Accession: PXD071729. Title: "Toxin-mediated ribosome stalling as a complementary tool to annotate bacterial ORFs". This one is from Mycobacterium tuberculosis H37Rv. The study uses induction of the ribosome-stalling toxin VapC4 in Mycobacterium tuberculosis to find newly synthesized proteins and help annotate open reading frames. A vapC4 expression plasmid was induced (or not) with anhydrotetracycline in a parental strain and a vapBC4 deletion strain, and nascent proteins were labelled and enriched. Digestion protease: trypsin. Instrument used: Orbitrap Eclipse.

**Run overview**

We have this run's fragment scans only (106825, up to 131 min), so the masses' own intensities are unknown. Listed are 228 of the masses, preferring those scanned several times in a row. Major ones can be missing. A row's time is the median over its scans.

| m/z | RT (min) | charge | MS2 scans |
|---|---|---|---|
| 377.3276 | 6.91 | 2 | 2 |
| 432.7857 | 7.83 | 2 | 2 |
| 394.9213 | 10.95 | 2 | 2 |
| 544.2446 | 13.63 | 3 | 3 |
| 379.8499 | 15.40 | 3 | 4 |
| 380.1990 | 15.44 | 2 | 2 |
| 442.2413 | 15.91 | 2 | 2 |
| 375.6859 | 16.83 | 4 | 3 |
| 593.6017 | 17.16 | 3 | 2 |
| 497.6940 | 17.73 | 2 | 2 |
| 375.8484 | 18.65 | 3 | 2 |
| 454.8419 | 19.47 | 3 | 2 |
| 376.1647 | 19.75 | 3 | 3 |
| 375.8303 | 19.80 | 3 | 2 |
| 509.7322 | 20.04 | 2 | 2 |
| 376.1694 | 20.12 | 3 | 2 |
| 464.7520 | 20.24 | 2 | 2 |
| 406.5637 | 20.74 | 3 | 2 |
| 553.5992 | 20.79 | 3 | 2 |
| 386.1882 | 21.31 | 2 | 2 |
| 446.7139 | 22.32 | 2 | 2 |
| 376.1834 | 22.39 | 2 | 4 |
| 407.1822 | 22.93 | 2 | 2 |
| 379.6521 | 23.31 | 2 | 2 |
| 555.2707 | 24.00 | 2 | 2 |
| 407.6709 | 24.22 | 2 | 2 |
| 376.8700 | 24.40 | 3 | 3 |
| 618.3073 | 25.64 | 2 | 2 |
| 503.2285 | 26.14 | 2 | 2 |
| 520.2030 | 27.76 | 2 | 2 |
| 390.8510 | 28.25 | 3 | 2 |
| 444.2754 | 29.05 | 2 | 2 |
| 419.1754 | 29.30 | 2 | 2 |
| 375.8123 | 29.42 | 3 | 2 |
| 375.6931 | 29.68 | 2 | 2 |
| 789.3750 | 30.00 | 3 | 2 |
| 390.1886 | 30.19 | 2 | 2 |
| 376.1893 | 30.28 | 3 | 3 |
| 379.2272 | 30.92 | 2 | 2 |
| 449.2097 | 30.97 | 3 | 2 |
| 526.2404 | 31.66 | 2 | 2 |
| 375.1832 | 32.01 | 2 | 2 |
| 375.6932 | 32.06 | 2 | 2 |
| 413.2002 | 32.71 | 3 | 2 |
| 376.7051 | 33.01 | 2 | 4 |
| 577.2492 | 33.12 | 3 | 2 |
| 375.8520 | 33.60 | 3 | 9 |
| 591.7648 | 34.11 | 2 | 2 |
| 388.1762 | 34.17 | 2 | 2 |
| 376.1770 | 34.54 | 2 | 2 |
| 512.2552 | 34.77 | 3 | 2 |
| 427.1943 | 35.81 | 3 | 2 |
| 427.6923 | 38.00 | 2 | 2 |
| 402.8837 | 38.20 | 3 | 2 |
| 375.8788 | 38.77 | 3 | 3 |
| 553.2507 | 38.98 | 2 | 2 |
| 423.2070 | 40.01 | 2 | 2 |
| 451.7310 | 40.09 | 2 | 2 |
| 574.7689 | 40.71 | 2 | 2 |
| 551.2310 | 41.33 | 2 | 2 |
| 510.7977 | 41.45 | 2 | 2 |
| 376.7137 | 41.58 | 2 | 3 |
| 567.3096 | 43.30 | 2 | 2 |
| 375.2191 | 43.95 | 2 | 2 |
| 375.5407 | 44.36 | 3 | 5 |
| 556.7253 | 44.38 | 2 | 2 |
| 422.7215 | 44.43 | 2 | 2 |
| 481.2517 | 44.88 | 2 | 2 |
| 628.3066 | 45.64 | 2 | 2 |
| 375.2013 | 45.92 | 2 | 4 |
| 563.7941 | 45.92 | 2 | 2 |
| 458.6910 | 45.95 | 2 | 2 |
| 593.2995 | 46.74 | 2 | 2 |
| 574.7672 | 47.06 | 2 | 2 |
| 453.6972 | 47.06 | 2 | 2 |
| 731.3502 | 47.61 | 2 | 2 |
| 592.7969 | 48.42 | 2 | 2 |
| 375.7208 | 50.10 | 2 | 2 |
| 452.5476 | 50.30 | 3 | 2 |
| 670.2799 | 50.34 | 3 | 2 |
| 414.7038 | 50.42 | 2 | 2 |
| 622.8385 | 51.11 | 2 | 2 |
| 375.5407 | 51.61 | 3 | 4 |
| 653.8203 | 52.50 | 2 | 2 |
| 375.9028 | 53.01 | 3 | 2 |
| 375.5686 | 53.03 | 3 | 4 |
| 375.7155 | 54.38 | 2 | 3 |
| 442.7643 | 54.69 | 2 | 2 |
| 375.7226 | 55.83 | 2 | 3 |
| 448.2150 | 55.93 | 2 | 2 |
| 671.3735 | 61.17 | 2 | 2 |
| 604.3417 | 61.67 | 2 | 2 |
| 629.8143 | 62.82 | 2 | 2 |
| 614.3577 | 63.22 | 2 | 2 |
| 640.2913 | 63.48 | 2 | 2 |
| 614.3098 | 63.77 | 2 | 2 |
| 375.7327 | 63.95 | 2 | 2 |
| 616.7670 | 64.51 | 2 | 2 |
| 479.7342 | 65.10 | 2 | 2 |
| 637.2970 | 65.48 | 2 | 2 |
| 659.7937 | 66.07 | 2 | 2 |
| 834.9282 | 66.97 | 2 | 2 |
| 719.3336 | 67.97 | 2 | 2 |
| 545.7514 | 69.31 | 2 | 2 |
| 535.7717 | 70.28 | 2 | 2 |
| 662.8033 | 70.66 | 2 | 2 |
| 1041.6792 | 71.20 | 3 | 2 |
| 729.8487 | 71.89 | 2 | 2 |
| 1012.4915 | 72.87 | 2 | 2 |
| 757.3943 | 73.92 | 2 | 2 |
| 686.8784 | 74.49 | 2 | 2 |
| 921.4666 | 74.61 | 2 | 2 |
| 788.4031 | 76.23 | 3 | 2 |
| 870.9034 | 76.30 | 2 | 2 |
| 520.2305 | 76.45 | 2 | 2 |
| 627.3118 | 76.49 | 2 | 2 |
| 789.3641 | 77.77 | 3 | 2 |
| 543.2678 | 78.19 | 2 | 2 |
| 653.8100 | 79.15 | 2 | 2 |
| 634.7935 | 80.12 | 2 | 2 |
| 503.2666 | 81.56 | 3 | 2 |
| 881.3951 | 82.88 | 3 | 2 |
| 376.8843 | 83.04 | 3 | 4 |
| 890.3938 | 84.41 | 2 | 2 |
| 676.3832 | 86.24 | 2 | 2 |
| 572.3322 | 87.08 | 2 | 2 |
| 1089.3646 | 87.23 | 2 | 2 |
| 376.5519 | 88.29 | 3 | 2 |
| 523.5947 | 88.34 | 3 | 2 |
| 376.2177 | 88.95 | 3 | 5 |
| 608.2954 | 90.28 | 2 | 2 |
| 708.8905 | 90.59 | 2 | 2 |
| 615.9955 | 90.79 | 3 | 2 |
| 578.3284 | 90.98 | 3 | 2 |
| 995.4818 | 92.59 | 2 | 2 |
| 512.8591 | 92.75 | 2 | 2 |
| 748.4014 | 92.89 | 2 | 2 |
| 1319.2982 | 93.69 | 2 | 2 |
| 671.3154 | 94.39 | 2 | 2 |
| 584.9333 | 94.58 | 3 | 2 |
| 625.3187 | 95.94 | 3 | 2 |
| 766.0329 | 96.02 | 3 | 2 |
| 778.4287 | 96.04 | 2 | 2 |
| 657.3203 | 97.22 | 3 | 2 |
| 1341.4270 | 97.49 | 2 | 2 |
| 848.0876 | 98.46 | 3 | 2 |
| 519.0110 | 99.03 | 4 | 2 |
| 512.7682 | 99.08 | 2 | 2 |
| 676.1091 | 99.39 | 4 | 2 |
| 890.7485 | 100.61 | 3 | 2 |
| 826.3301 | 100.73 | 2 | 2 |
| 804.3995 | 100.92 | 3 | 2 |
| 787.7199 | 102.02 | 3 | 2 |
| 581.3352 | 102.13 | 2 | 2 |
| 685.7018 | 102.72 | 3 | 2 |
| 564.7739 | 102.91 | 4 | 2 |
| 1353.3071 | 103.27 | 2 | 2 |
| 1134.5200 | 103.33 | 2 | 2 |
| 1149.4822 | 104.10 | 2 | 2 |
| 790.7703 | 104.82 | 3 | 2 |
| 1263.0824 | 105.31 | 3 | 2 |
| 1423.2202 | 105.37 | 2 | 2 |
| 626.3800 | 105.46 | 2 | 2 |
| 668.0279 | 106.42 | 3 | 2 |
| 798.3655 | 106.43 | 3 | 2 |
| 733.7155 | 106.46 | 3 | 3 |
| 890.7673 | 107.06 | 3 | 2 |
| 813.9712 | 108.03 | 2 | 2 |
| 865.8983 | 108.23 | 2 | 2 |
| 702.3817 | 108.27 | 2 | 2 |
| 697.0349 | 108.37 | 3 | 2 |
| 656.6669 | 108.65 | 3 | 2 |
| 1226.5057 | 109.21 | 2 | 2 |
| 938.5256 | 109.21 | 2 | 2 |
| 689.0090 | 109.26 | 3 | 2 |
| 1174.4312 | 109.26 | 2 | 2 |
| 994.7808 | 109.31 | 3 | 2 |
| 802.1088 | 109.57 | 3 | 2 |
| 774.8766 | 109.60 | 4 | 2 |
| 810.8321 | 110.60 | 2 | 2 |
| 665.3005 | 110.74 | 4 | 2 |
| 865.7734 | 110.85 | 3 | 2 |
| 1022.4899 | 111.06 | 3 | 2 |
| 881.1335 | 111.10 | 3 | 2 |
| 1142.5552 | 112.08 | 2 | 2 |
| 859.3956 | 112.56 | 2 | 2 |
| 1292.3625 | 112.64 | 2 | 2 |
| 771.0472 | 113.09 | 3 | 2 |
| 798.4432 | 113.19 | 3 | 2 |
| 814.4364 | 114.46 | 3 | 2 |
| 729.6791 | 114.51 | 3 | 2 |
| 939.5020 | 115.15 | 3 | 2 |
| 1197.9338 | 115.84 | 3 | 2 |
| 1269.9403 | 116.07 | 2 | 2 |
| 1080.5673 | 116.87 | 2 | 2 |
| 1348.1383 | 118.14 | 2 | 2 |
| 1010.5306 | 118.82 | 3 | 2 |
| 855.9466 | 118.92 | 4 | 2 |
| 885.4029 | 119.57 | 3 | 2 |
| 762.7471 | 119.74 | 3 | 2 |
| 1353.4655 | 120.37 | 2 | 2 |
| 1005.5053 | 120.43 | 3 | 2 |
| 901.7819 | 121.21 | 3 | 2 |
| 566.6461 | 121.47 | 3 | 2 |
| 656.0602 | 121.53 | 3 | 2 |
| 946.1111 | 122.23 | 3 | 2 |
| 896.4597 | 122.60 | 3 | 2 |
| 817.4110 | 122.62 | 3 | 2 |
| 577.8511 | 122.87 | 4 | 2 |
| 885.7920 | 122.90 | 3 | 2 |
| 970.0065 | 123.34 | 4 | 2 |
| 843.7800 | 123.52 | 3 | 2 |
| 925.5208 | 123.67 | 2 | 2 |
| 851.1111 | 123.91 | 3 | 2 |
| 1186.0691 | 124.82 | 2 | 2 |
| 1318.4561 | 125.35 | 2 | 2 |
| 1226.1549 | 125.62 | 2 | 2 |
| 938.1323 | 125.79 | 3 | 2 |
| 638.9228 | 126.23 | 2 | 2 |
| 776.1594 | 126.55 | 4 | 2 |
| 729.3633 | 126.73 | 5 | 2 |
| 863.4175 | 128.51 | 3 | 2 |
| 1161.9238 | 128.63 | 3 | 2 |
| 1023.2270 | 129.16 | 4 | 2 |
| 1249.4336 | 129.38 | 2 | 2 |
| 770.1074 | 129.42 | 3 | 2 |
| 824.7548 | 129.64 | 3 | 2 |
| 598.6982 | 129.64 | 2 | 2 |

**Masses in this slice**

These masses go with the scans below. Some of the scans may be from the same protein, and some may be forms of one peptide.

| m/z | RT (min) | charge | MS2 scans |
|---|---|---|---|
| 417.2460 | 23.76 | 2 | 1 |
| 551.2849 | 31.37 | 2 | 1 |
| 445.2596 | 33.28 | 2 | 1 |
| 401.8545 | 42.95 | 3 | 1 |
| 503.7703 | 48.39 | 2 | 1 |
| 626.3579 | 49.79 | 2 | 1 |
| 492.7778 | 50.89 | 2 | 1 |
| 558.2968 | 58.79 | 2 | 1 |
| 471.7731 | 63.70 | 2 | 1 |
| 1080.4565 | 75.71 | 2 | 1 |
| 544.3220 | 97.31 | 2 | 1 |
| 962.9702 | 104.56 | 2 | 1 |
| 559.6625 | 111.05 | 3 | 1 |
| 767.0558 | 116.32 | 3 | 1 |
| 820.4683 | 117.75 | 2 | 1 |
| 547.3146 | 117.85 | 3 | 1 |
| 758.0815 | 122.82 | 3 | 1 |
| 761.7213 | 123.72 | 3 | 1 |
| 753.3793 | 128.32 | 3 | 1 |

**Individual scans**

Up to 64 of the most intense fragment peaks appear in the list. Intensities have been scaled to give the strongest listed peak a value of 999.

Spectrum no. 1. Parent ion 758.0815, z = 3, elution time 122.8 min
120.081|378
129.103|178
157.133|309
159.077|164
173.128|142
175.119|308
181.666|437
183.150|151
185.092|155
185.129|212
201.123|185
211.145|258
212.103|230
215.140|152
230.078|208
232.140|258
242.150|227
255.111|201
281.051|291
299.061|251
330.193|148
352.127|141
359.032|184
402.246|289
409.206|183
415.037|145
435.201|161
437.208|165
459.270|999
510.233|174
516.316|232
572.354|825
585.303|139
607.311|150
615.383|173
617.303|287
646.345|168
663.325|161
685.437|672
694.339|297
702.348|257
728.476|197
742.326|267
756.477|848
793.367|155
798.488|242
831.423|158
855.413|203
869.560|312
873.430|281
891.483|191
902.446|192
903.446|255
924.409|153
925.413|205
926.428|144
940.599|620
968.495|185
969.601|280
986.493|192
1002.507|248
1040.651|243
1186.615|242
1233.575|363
Suggested sequence: AIGAQYDATINDVALAIIGGGLR (confidence 0.99)
Annotated peaks: 459.270 [y5], 756.477 [y8], 572.354 [y6], 685.437 [y7], 940.599 [y10], 1233.575 [b12], 869.560 [y9], 157.133 [a2], 175.119 [y1], 402.246 [y4], 242.150 [b3], 185.129 [b2], 986.493 [b10-H2O]

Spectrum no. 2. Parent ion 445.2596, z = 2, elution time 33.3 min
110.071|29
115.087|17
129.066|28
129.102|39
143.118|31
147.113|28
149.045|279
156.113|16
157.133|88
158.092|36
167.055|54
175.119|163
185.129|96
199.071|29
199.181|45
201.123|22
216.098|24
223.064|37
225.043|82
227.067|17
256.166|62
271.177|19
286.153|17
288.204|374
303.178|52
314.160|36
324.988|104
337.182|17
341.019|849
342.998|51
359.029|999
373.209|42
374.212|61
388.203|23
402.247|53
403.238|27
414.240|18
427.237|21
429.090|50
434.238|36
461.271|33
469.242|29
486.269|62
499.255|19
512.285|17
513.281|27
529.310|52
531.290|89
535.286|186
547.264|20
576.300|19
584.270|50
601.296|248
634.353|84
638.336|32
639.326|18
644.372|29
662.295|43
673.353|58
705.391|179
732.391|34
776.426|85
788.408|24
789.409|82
Suggested sequence: LAAVTASTR (confidence 0.99)
Annotated peaks: 535.286 [y5], 705.391 [y7], 175.119 [y1], 185.129 [b2], 157.133 [a2], 776.426 [y8], 634.353 [y6], 256.166 [b3], 434.238 [y4], 158.092 [y1-NH3]

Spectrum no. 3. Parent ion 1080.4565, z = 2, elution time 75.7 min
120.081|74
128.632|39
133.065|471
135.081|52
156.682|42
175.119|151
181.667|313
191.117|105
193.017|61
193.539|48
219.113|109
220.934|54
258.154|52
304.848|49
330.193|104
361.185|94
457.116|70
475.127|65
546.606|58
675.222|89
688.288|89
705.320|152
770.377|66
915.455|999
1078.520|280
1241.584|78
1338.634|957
Suggested sequence: FAEDDDEPYYPINTEADR (confidence 0.90)
Annotated peaks: 915.455 [y8], 1338.634 [y11], 1078.520 [y9], 705.320 [y6], 175.119 [y1], 219.113 [b2], 191.117 [a2], 361.185 [y3], 688.288 [y6-NH3], 675.222 [b6-H2O], 1241.584 [y10], 120.081 [Imm-F]

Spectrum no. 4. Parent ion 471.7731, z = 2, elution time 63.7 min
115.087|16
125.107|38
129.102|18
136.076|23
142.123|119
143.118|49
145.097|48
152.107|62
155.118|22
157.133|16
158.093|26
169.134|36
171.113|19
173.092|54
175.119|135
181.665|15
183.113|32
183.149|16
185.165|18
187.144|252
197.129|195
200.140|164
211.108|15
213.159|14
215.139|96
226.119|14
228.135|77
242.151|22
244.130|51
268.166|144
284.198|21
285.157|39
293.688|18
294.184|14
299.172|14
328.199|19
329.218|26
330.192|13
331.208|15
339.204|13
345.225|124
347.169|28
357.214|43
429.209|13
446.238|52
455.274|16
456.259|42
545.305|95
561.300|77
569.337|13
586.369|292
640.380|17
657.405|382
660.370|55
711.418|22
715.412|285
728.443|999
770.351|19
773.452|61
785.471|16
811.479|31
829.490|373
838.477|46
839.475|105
Suggested sequence: NLGLVVGDR (confidence 0.99)
Annotated peaks: 715.412 [y7], 200.140 [a2], 175.119 [y1], 545.305 [y5], 228.135 [b2], 446.238 [y4], 285.157 [b3], 347.169 [y3], 158.093 [y1-NH3], 640.380 [y6-H2O], 211.108 [b2-NH3], 429.209 [y4-NH3]
Likely interfering peptide: LTAALQGLR (2+, m/z 471.79): 215.139 [b2], 345.225 [y3], 357.214 [b4], 586.369 [y5], 657.405 [y6], 728.443 [y7], 829.490 [y8]

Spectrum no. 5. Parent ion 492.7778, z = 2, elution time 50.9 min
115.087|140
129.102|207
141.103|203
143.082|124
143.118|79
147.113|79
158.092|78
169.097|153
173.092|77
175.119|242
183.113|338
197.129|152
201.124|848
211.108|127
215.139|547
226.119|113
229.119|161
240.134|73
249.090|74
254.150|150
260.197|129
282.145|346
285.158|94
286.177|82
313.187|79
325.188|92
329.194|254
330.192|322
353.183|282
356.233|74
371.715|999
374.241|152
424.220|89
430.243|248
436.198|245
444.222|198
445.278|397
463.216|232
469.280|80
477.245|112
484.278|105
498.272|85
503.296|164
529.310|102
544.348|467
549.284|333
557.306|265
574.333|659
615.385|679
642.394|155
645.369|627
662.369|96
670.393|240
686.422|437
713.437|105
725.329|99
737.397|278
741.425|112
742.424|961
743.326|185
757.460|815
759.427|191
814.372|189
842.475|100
Suggested sequence: ELPAANITR (confidence 0.99)
Annotated peaks: 371.715 [y7++], 742.424 [y7], 574.333 [y5], 645.369 [y6], 215.139 [a2], 557.306 [y5-NH3], 175.119 [y1], 503.296 [y4], 158.092 [y1-NH3], 240.134 [int. PAA]
Likely interfering peptide: EVAAAVANIK (2+, m/z 493.29): 147.113 [y1], 229.119 [b2], 260.197 [y2], 374.241 [y3], 445.278 [y4], 544.348 [y5], 615.385 [y6], 686.422 [y7], 757.460 [y8]

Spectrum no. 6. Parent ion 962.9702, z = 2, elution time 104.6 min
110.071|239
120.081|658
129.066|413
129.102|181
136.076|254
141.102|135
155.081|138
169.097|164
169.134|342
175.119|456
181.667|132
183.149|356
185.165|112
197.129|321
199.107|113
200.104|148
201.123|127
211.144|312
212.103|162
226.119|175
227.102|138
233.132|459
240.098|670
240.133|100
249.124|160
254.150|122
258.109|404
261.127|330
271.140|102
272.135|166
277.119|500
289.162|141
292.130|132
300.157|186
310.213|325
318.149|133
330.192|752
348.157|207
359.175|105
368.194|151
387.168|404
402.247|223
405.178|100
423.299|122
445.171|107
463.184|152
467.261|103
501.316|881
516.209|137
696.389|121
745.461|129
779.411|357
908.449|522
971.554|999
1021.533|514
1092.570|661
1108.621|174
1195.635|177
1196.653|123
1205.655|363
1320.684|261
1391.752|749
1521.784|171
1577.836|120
Suggested sequence: EQFEADLAIEYDVLNR (confidence 0.99)
Annotated peaks: 501.316 [y4], 240.098 [b2-H2O], 1092.570 [y9], 120.081 [Imm-F], 908.449 [y7], 1021.533 [y8], 277.119 [int. FE], 175.119 [y1], 258.109 [b2], 387.168 [b3-H2O], 1205.655 [y10], 779.411 [y6], 1320.684 [y11], 136.076 [Imm-Y], 402.247 [y3], 348.157 [int. FEA], 300.157 [int. ADL], 272.135 [y2-NH3], 249.124 [int. FE-CO], 463.184 [int. FEAD], 289.162 [y2], 516.209 [b4-H2O], 405.178 [b3]
Likely interfering peptide: M[Oxidation]LGTQAAGAAPLVLGEPVSHPETIATAIR (3+, m/z 963.18): 261.127 [b2], 318.149 [b3], 745.461 [y7], 971.554 [y9], 1577.836 [y15]

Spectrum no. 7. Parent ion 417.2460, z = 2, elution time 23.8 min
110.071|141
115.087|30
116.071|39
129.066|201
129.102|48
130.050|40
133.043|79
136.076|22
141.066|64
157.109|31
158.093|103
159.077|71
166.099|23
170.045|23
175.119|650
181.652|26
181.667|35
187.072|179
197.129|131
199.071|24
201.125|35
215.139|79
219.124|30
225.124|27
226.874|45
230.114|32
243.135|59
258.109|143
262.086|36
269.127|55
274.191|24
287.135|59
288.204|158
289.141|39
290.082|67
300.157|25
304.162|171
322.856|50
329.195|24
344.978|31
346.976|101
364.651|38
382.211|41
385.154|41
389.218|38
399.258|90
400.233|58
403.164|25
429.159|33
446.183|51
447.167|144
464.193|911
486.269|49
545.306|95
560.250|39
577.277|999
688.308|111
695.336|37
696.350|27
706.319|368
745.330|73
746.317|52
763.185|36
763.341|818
Suggested sequence: none found
Seems to contain ions of: AGELC[Carbamidomethyl]ER (2+, m/z 417.69): 129.066 [b2], 175.119 [y1], 258.109 [b3], 304.162 [y2], 464.193 [y3], 577.277 [y4], 706.319 [y5], 763.341 [y6]

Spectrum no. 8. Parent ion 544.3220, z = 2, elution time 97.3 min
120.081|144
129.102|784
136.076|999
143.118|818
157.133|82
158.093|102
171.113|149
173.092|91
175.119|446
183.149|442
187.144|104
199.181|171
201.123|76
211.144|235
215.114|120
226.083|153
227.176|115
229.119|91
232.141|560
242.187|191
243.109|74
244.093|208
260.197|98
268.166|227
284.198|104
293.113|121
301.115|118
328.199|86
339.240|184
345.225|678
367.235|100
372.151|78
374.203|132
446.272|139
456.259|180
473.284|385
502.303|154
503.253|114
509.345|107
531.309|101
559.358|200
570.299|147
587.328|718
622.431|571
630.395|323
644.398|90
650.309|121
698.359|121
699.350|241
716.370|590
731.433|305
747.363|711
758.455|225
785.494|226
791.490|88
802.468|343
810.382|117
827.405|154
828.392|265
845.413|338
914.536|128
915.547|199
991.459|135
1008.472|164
Suggested sequence: ATLASLAAELK (confidence 0.90)
Annotated peaks: 129.102 [y1-H2O], 802.468 [y8], 731.433 [y7], 268.166 [b3-H2O], 915.547 [y9], 242.187 [y2-H2O], 531.309 [y5], 260.197 [y2], 173.092 [b2], 644.398 [y6]
Likely interfering peptide: GLLKPIYEENQLGR (3+, m/z 543.97): 171.113 [b2], 175.119 [y1], 232.141 [y2], 284.198 [b3], 345.225 [y3], 473.284 [y4], 509.345 [b5], 587.328 [y5], 622.431 [b6], 716.370 [y6], 785.494 [b7], 845.413 [y7], 914.536 [b8], 1008.472 [y8]

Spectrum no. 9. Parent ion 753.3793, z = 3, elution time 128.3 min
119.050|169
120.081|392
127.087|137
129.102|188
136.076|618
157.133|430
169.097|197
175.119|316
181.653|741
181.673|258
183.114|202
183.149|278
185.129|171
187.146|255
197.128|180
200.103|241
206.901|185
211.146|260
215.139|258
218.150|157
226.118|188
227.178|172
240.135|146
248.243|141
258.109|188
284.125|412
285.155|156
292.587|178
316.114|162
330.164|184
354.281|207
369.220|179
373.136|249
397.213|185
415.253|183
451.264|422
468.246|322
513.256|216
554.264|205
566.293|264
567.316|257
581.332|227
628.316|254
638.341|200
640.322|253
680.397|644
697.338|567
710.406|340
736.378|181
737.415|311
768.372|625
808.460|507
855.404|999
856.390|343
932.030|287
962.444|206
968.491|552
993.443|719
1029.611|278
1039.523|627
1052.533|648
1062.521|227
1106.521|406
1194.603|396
Suggested sequence: LTALM[Oxidation]C[Carbamidomethyl]TADILALSAMDYLR (confidence 0.99)
Annotated peaks: 855.404 [y7], 993.443 [b9], 1039.523 [y9], 768.372 [y6], 136.076 [Imm-Y], 697.338 [y5], 968.491 [y8], 451.264 [y3], 1106.521 [b10], 175.119 [y1], 566.293 [y4], 215.139 [b2], 187.146 [a2], 197.128 [b2-H2O]

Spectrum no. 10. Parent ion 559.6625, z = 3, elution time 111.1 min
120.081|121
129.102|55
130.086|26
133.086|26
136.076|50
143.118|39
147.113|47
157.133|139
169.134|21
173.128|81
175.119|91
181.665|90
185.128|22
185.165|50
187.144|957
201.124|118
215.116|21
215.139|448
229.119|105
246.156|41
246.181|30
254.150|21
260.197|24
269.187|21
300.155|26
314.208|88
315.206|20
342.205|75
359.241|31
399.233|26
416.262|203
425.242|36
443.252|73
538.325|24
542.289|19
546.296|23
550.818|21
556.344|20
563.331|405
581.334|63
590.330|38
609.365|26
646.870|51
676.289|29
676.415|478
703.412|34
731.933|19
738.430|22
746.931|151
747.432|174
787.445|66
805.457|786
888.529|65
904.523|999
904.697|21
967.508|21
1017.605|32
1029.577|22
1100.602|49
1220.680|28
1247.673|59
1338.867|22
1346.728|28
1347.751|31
Suggested sequence: AISLIGRPLYEAFVK (confidence 0.90)
Annotated peaks: 747.432 [y13++ isotope], 746.931 [y13++], 157.133 [a2], 120.081 [Imm-F], 129.102 [y1-H2O], 646.870 [y11++], 136.076 [Imm-Y], 147.113 [y1], 590.330 [y10++], 703.412 [y12++], 246.181 [y2], 130.086 [y1-NH3], 185.128 [b2], 254.150 [b3-H2O]
Likely interfering peptide: TLVELFGLAR (2+, m/z 559.83): 175.119 [y1], 215.139 [b2], 246.156 [y2], 314.208 [b3], 359.241 [y3], 416.262 [y4], 443.252 [b4], 563.331 [y5], 676.415 [y6], 805.457 [y7], 904.523 [y8], 1017.605 [y9]

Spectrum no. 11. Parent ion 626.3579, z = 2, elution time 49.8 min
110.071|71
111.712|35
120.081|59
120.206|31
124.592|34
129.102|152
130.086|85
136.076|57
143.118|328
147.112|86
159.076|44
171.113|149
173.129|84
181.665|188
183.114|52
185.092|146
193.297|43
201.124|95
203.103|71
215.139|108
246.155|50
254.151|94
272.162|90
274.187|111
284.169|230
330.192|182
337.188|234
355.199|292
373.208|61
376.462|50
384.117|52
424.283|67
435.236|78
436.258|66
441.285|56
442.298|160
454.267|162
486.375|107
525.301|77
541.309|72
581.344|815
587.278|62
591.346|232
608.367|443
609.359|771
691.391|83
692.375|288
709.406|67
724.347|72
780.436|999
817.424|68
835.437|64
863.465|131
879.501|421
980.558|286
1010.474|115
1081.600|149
Suggested sequence: GLTTVAQPSLHK (confidence 0.99)
Annotated peaks: 780.436 [y7], 581.344 [y5], 879.501 [y8], 143.118 [a2], 355.199 [y6++], 692.375 [y6-NH3], 980.558 [y9], 284.169 [y2], 454.267 [b5-H2O], 129.102 [y1-H2O], 171.113 [b2], 1081.600 [y10], 185.092 [int. PS], 215.139 [int. LT], 201.124 [int. TV], 254.151 [b3-H2O], 272.162 [b3], 147.112 [y1], 130.086 [y1-NH3], 173.129 [int. TV-CO], 691.391 [y6-H2O], 435.236 [int. PSLH], 525.301 [b6-H2O], 541.309 [y10++], 203.103 [int. TT], 110.071 [Imm-H], 709.406 [y6], 373.208 [b4], 183.114 [int. TV-H2O]

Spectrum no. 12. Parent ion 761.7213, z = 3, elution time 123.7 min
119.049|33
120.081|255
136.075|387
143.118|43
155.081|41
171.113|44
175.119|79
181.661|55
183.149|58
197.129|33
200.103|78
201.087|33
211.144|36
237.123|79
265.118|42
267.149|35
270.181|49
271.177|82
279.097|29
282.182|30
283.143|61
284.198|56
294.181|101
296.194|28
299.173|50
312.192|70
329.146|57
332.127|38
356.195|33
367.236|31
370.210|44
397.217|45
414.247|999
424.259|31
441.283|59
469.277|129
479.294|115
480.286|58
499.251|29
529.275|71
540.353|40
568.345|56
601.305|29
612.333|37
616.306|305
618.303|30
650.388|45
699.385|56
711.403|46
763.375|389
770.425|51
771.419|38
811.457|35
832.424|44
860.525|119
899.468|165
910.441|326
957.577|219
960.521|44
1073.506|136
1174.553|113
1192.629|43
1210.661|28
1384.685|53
Suggested sequence: AGAVGLVMAEPLTYFFSDPAAR (confidence 0.99)
Annotated peaks: 414.247 [y4], 763.375 [y7], 136.075 [Imm-Y], 910.441 [y8], 616.306 [y6], 120.081 [Imm-F], 899.468 [b10], 1073.506 [y9], 469.277 [b6], 1174.553 [y10], 294.181 [int. PLT-H2O], 271.177 [a4], 175.119 [y1], 237.123 [int. TY-CO], 200.103 [b3], 529.275 [y5], 312.192 [int. PLT], 441.283 [a6], 183.149 [int. PL-CO], 699.385 [b8], 568.345 [b7], 1384.685 [y12], 770.425 [b9], 299.173 [b4], 270.181 [int. VGL], 397.217 [y4-NH3], 171.113 [int. AV], 143.118 [int. AV-CO], 1192.629 [b13-H2O], 265.118 [int. TY], 540.353 [a7], 332.127 [int. MAE], 211.144 [int. PL], 201.087 [int. AE], 356.195 [b5], 1210.661 [b13]

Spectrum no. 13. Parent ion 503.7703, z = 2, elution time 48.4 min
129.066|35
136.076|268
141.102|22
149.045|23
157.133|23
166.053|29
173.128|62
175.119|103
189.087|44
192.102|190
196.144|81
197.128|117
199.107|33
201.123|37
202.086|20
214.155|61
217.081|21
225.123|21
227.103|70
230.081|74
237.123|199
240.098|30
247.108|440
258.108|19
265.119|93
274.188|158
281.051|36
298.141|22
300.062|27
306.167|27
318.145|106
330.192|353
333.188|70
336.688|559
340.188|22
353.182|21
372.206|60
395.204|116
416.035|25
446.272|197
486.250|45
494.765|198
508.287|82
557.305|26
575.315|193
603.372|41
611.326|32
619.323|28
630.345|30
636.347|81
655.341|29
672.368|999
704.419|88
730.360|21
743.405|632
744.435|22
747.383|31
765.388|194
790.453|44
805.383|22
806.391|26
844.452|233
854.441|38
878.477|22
Suggested sequence: QIEQLGYR (confidence 0.99)
Annotated peaks: 136.076 [Imm-Y], 494.765 [prec-H2O++], 765.388 [y6], 395.204 [y3], 175.119 [y1], 508.287 [y4], 636.347 [y5], 214.155 [a2], 747.383 [y6-H2O], 619.323 [y5-NH3], 878.477 [y7], 225.123 [b2-NH3], 353.182 [b3-H2O]
Likely interfering peptide: YTAPEISAR (2+, m/z 504.26): 265.119 [b2], 333.188 [y3], 446.272 [y4], 575.315 [y5], 672.368 [y6], 743.405 [y7], 844.452 [y8]

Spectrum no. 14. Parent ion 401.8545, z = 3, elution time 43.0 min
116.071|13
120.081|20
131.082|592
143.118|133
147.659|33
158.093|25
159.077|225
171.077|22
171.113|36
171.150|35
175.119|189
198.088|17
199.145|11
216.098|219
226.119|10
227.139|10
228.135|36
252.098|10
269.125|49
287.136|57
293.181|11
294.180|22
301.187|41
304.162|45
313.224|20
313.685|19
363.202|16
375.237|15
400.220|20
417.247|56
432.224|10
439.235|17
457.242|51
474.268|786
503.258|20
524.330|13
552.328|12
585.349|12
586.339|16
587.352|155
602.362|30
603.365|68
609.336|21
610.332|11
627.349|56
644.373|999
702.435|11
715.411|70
Suggested sequence: not identified

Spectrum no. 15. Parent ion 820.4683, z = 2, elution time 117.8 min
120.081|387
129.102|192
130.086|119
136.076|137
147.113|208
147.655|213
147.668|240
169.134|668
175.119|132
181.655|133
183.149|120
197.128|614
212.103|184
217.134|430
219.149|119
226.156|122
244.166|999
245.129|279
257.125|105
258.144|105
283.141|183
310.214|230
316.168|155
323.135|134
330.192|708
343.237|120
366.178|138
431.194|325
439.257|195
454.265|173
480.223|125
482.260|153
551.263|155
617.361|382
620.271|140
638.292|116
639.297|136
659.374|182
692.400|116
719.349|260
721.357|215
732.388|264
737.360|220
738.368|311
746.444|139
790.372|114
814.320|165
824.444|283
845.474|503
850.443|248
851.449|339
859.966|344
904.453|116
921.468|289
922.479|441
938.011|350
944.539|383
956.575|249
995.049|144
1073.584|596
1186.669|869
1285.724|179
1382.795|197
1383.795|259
Suggested sequence: SGLPVIEVLDTELVR (confidence 0.99)
Annotated peaks: 1186.669 [y10], 1073.584 [y9], 845.474 [y7], 944.539 [y8], 617.361 [y5], 732.388 [y6], 1383.795 [y12 isotope], 310.214 [int. LPV], 1382.795 [y12], 439.257 [int. PVIE], 1285.724 [y11], 454.265 [b5], 175.119 [y1], 258.144 [b3]
Likely interfering peptide: LDHNASVLAPFADFDQVMAAVPK (3+, m/z 819.42): 147.113 [y1], 244.166 [y2], 366.178 [b3], 480.223 [b4], 638.292 [b6], 737.360 [b7], 850.443 [b8]

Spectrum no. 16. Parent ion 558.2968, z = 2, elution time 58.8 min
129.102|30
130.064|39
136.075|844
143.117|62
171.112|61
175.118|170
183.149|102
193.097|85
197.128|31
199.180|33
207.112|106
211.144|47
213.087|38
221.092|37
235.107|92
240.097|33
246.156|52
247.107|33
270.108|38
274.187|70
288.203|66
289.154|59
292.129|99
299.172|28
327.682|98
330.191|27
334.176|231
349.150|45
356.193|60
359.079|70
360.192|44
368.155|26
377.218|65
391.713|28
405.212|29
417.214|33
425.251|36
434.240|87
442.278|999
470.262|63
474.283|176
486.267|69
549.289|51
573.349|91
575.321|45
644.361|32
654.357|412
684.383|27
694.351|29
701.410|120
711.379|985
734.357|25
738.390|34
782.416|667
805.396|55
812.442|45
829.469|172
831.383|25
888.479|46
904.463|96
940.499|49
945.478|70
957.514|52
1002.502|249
Suggested sequence: LGYAGPDPVAR (confidence 0.99)
Annotated peaks: 442.278 [y4], 711.379 [y7], 136.075 [Imm-Y], 782.416 [y8], 654.357 [y6], 1002.502 [y10], 334.176 [b3], 175.118 [y1], 207.112 [int. YA-CO], 292.129 [int. GYA], 327.682 [y6++], 235.107 [int. YA], 193.097 [int. GY-CO], 945.478 [y9], 377.218 [a4], 143.117 [a2], 171.112 [b2], 356.193 [y7++], 246.156 [y2], 549.289 [prec-H2O++], 349.150 [int. GYAG], 270.108 [int. GPD], 213.087 [int. PD], 221.092 [int. GY], 425.251 [y4-NH3], 197.128 [int. PV], 405.212 [b4], 694.351 [y7-NH3], 391.713 [y8++]
Likely interfering peptide: ASQQQVWLR (2+, m/z 558.30): 288.203 [y2], 474.283 [y3], 573.349 [y4], 701.410 [y5], 829.469 [y6]

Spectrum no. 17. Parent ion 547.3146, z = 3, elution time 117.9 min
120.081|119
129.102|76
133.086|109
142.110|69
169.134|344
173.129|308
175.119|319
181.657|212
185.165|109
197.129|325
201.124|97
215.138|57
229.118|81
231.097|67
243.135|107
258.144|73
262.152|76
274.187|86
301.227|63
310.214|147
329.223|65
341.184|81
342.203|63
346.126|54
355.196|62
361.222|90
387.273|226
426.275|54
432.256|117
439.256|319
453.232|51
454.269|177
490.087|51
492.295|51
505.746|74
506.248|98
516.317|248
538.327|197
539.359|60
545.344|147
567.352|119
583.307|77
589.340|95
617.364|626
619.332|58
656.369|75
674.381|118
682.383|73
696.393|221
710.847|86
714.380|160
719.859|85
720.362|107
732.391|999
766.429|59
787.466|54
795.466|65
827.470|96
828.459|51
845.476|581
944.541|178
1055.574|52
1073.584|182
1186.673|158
The same neutral mass as scan 15, at another charge and at about the same time. Shared peaks include that scan's b5, y1, y5, y6, y7, y8, y9 and y10.
Suggested sequence: SGLPVIEVLDTELVR (confidence 0.99)
Annotated peaks: 732.391 [y6], 617.364 [y5], 845.476 [y7], 169.134 [int. PV-CO], 197.129 [int. PV], 175.119 [y1], 439.256 [int. PVIE], 516.317 [y4], 387.273 [y3], 696.393 [b7], 538.327 [int. PVIEV], 1073.584 [y9], 944.541 [y8], 454.269 [b5], 714.380 [y6-H2O], 1186.673 [y10], 310.214 [int. LPV], 567.352 [b6], 243.135 [int. IE], 201.124 [int. EV-CO], 827.470 [y7-H2O], 274.187 [y2], 229.118 [int. EV], 258.144 [b3], 231.097 [int. TE], 795.466 [b8], 342.203 [int. VIE], 355.196 [b4], 539.359 [a6], 215.138 [int. IE-CO], 346.126 [int. DTE], 426.275 [a5], 1055.574 [y9-H2O], 828.459 [y7-NH3]

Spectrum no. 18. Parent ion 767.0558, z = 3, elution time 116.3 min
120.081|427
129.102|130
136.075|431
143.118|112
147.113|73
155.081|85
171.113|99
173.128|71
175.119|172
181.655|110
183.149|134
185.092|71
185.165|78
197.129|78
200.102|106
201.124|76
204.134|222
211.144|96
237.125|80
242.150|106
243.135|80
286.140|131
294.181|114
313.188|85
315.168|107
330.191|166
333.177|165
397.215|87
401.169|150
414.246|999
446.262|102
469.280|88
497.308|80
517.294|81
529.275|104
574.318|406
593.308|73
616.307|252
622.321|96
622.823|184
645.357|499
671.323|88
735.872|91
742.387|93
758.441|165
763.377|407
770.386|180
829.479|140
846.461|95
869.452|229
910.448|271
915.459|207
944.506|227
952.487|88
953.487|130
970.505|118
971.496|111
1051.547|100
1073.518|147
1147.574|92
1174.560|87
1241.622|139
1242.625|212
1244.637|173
Against scan 12, this peptide measures about 16.00 Da heavier. Recurring here: that scan's y1, y4, y5, y6, y7, y8, y9 and y10. Moved by the same mass: scan 12's b10 to 915.459.
Suggested sequence: AGAVGLVM[Oxidation]AEPLTYFFSDPAAR (confidence 0.99)
Annotated peaks: 414.246 [y4], 136.075 [Imm-Y], 120.081 [Imm-F], 763.377 [y7], 910.448 [y8], 616.307 [y6], 915.459 [b10], 175.119 [y1], 1073.518 [y9], 200.102 [b3], 529.275 [y5], 469.280 [b6], 397.215 [y4-NH3], 1174.560 [y10]

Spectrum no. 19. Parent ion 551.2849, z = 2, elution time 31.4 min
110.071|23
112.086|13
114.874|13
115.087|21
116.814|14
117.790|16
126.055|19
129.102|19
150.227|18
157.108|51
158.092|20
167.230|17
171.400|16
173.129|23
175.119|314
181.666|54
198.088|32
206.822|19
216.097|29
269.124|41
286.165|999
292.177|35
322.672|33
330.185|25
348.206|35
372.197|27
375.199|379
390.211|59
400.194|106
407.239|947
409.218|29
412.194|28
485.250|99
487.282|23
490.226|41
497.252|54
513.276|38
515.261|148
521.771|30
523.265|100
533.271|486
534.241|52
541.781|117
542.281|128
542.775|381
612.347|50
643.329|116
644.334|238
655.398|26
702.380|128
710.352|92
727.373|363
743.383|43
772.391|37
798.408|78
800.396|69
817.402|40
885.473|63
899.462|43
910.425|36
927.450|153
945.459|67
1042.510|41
Suggested sequence: RQDLVDAER (confidence 0.99)
Annotated peaks: 542.775 [prec-NH3++], 375.199 [y3], 727.373 [b6], 175.119 [y1], 927.450 [b8], 702.380 [y6], 542.281 [prec-H2O++], 400.194 [b3], 710.352 [b6-NH3], 798.408 [b7], 945.459 [y8], 157.108 [y1-H2O], 612.347 [b5], 899.462 [a8], 490.226 [y4], 817.402 [y7], 513.276 [b4], 910.425 [b8-NH3], 372.197 [a3], 158.092 [y1-NH3], 112.086 [Imm-R-NH3]

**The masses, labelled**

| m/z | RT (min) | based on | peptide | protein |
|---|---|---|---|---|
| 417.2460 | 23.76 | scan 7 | not assigned | - |
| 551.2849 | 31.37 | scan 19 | RQDLVDAER | Rv3575c |
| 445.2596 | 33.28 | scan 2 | LAAVTASTR | Rv3480c (or a close relative) |
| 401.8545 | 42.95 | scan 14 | not assigned | - |
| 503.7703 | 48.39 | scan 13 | QIEQLGYR | Rv2300c |
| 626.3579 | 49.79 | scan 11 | GLTTVAQPSLHK | Rv3575c |
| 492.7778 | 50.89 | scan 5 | ELPAANITR | glf |
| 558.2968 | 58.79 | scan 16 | LGYAGPDPVAR | Rv3575c |
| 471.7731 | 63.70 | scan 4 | NLGLVVGDR | nmtR |
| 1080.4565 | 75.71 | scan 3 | FAEDDDEPYYPINTEADR | glf |
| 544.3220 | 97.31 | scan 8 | ATLASLAAELK | Rv3575c |
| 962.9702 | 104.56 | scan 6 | EQFEADLAIEYDVLNR | bfr |
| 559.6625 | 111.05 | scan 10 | AISLIGRPLYEAFVK | glf |
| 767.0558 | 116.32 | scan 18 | AGAVGLVM[Oxidation]AEPLTYFFSDPAAR | Rv3575c |
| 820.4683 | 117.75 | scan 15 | SGLPVIEVLDTELVR | Rv3575c |
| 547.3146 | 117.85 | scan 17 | SGLPVIEVLDTELVR | Rv3575c |
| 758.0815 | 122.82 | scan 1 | AIGAQYDATINDVALAIIGGGLR | Rv3480c (or a close relative) |
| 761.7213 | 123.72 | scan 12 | AGAVGLVMAEPLTYFFSDPAAR | Rv3575c |
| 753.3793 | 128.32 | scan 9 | LTALM[Oxidation]C[Carbamidomethyl]TADILALSAMDYLR | Rv3575c |

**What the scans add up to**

- Scans 1 and 2: 2 peptides of Putative diacyglycerol O-acyltransferase Rv3480c (Rv3480c, P9WKA7). These scans cover residues 285-307 and 359-367 of its 497 residues. Each could also come from a close relative.
- Scans 3, 5 and 10: 3 peptides of UDP-galactopyranose mutase (glf, P9WIQ1). These scans cover residues 145-159, 172-180 and 319-336 of its 399 residues.
- Scans 8, 9, 11, 12, 15, 16, 17, 18 and 19: 7 peptides of HTH-type transcriptional regulator Rv3575c (Rv3575c, P96857). These scans cover residues 9-19, 50-60, 67-88, 203-211, 268-287, 312-323 and 337-351 of its 359 residues.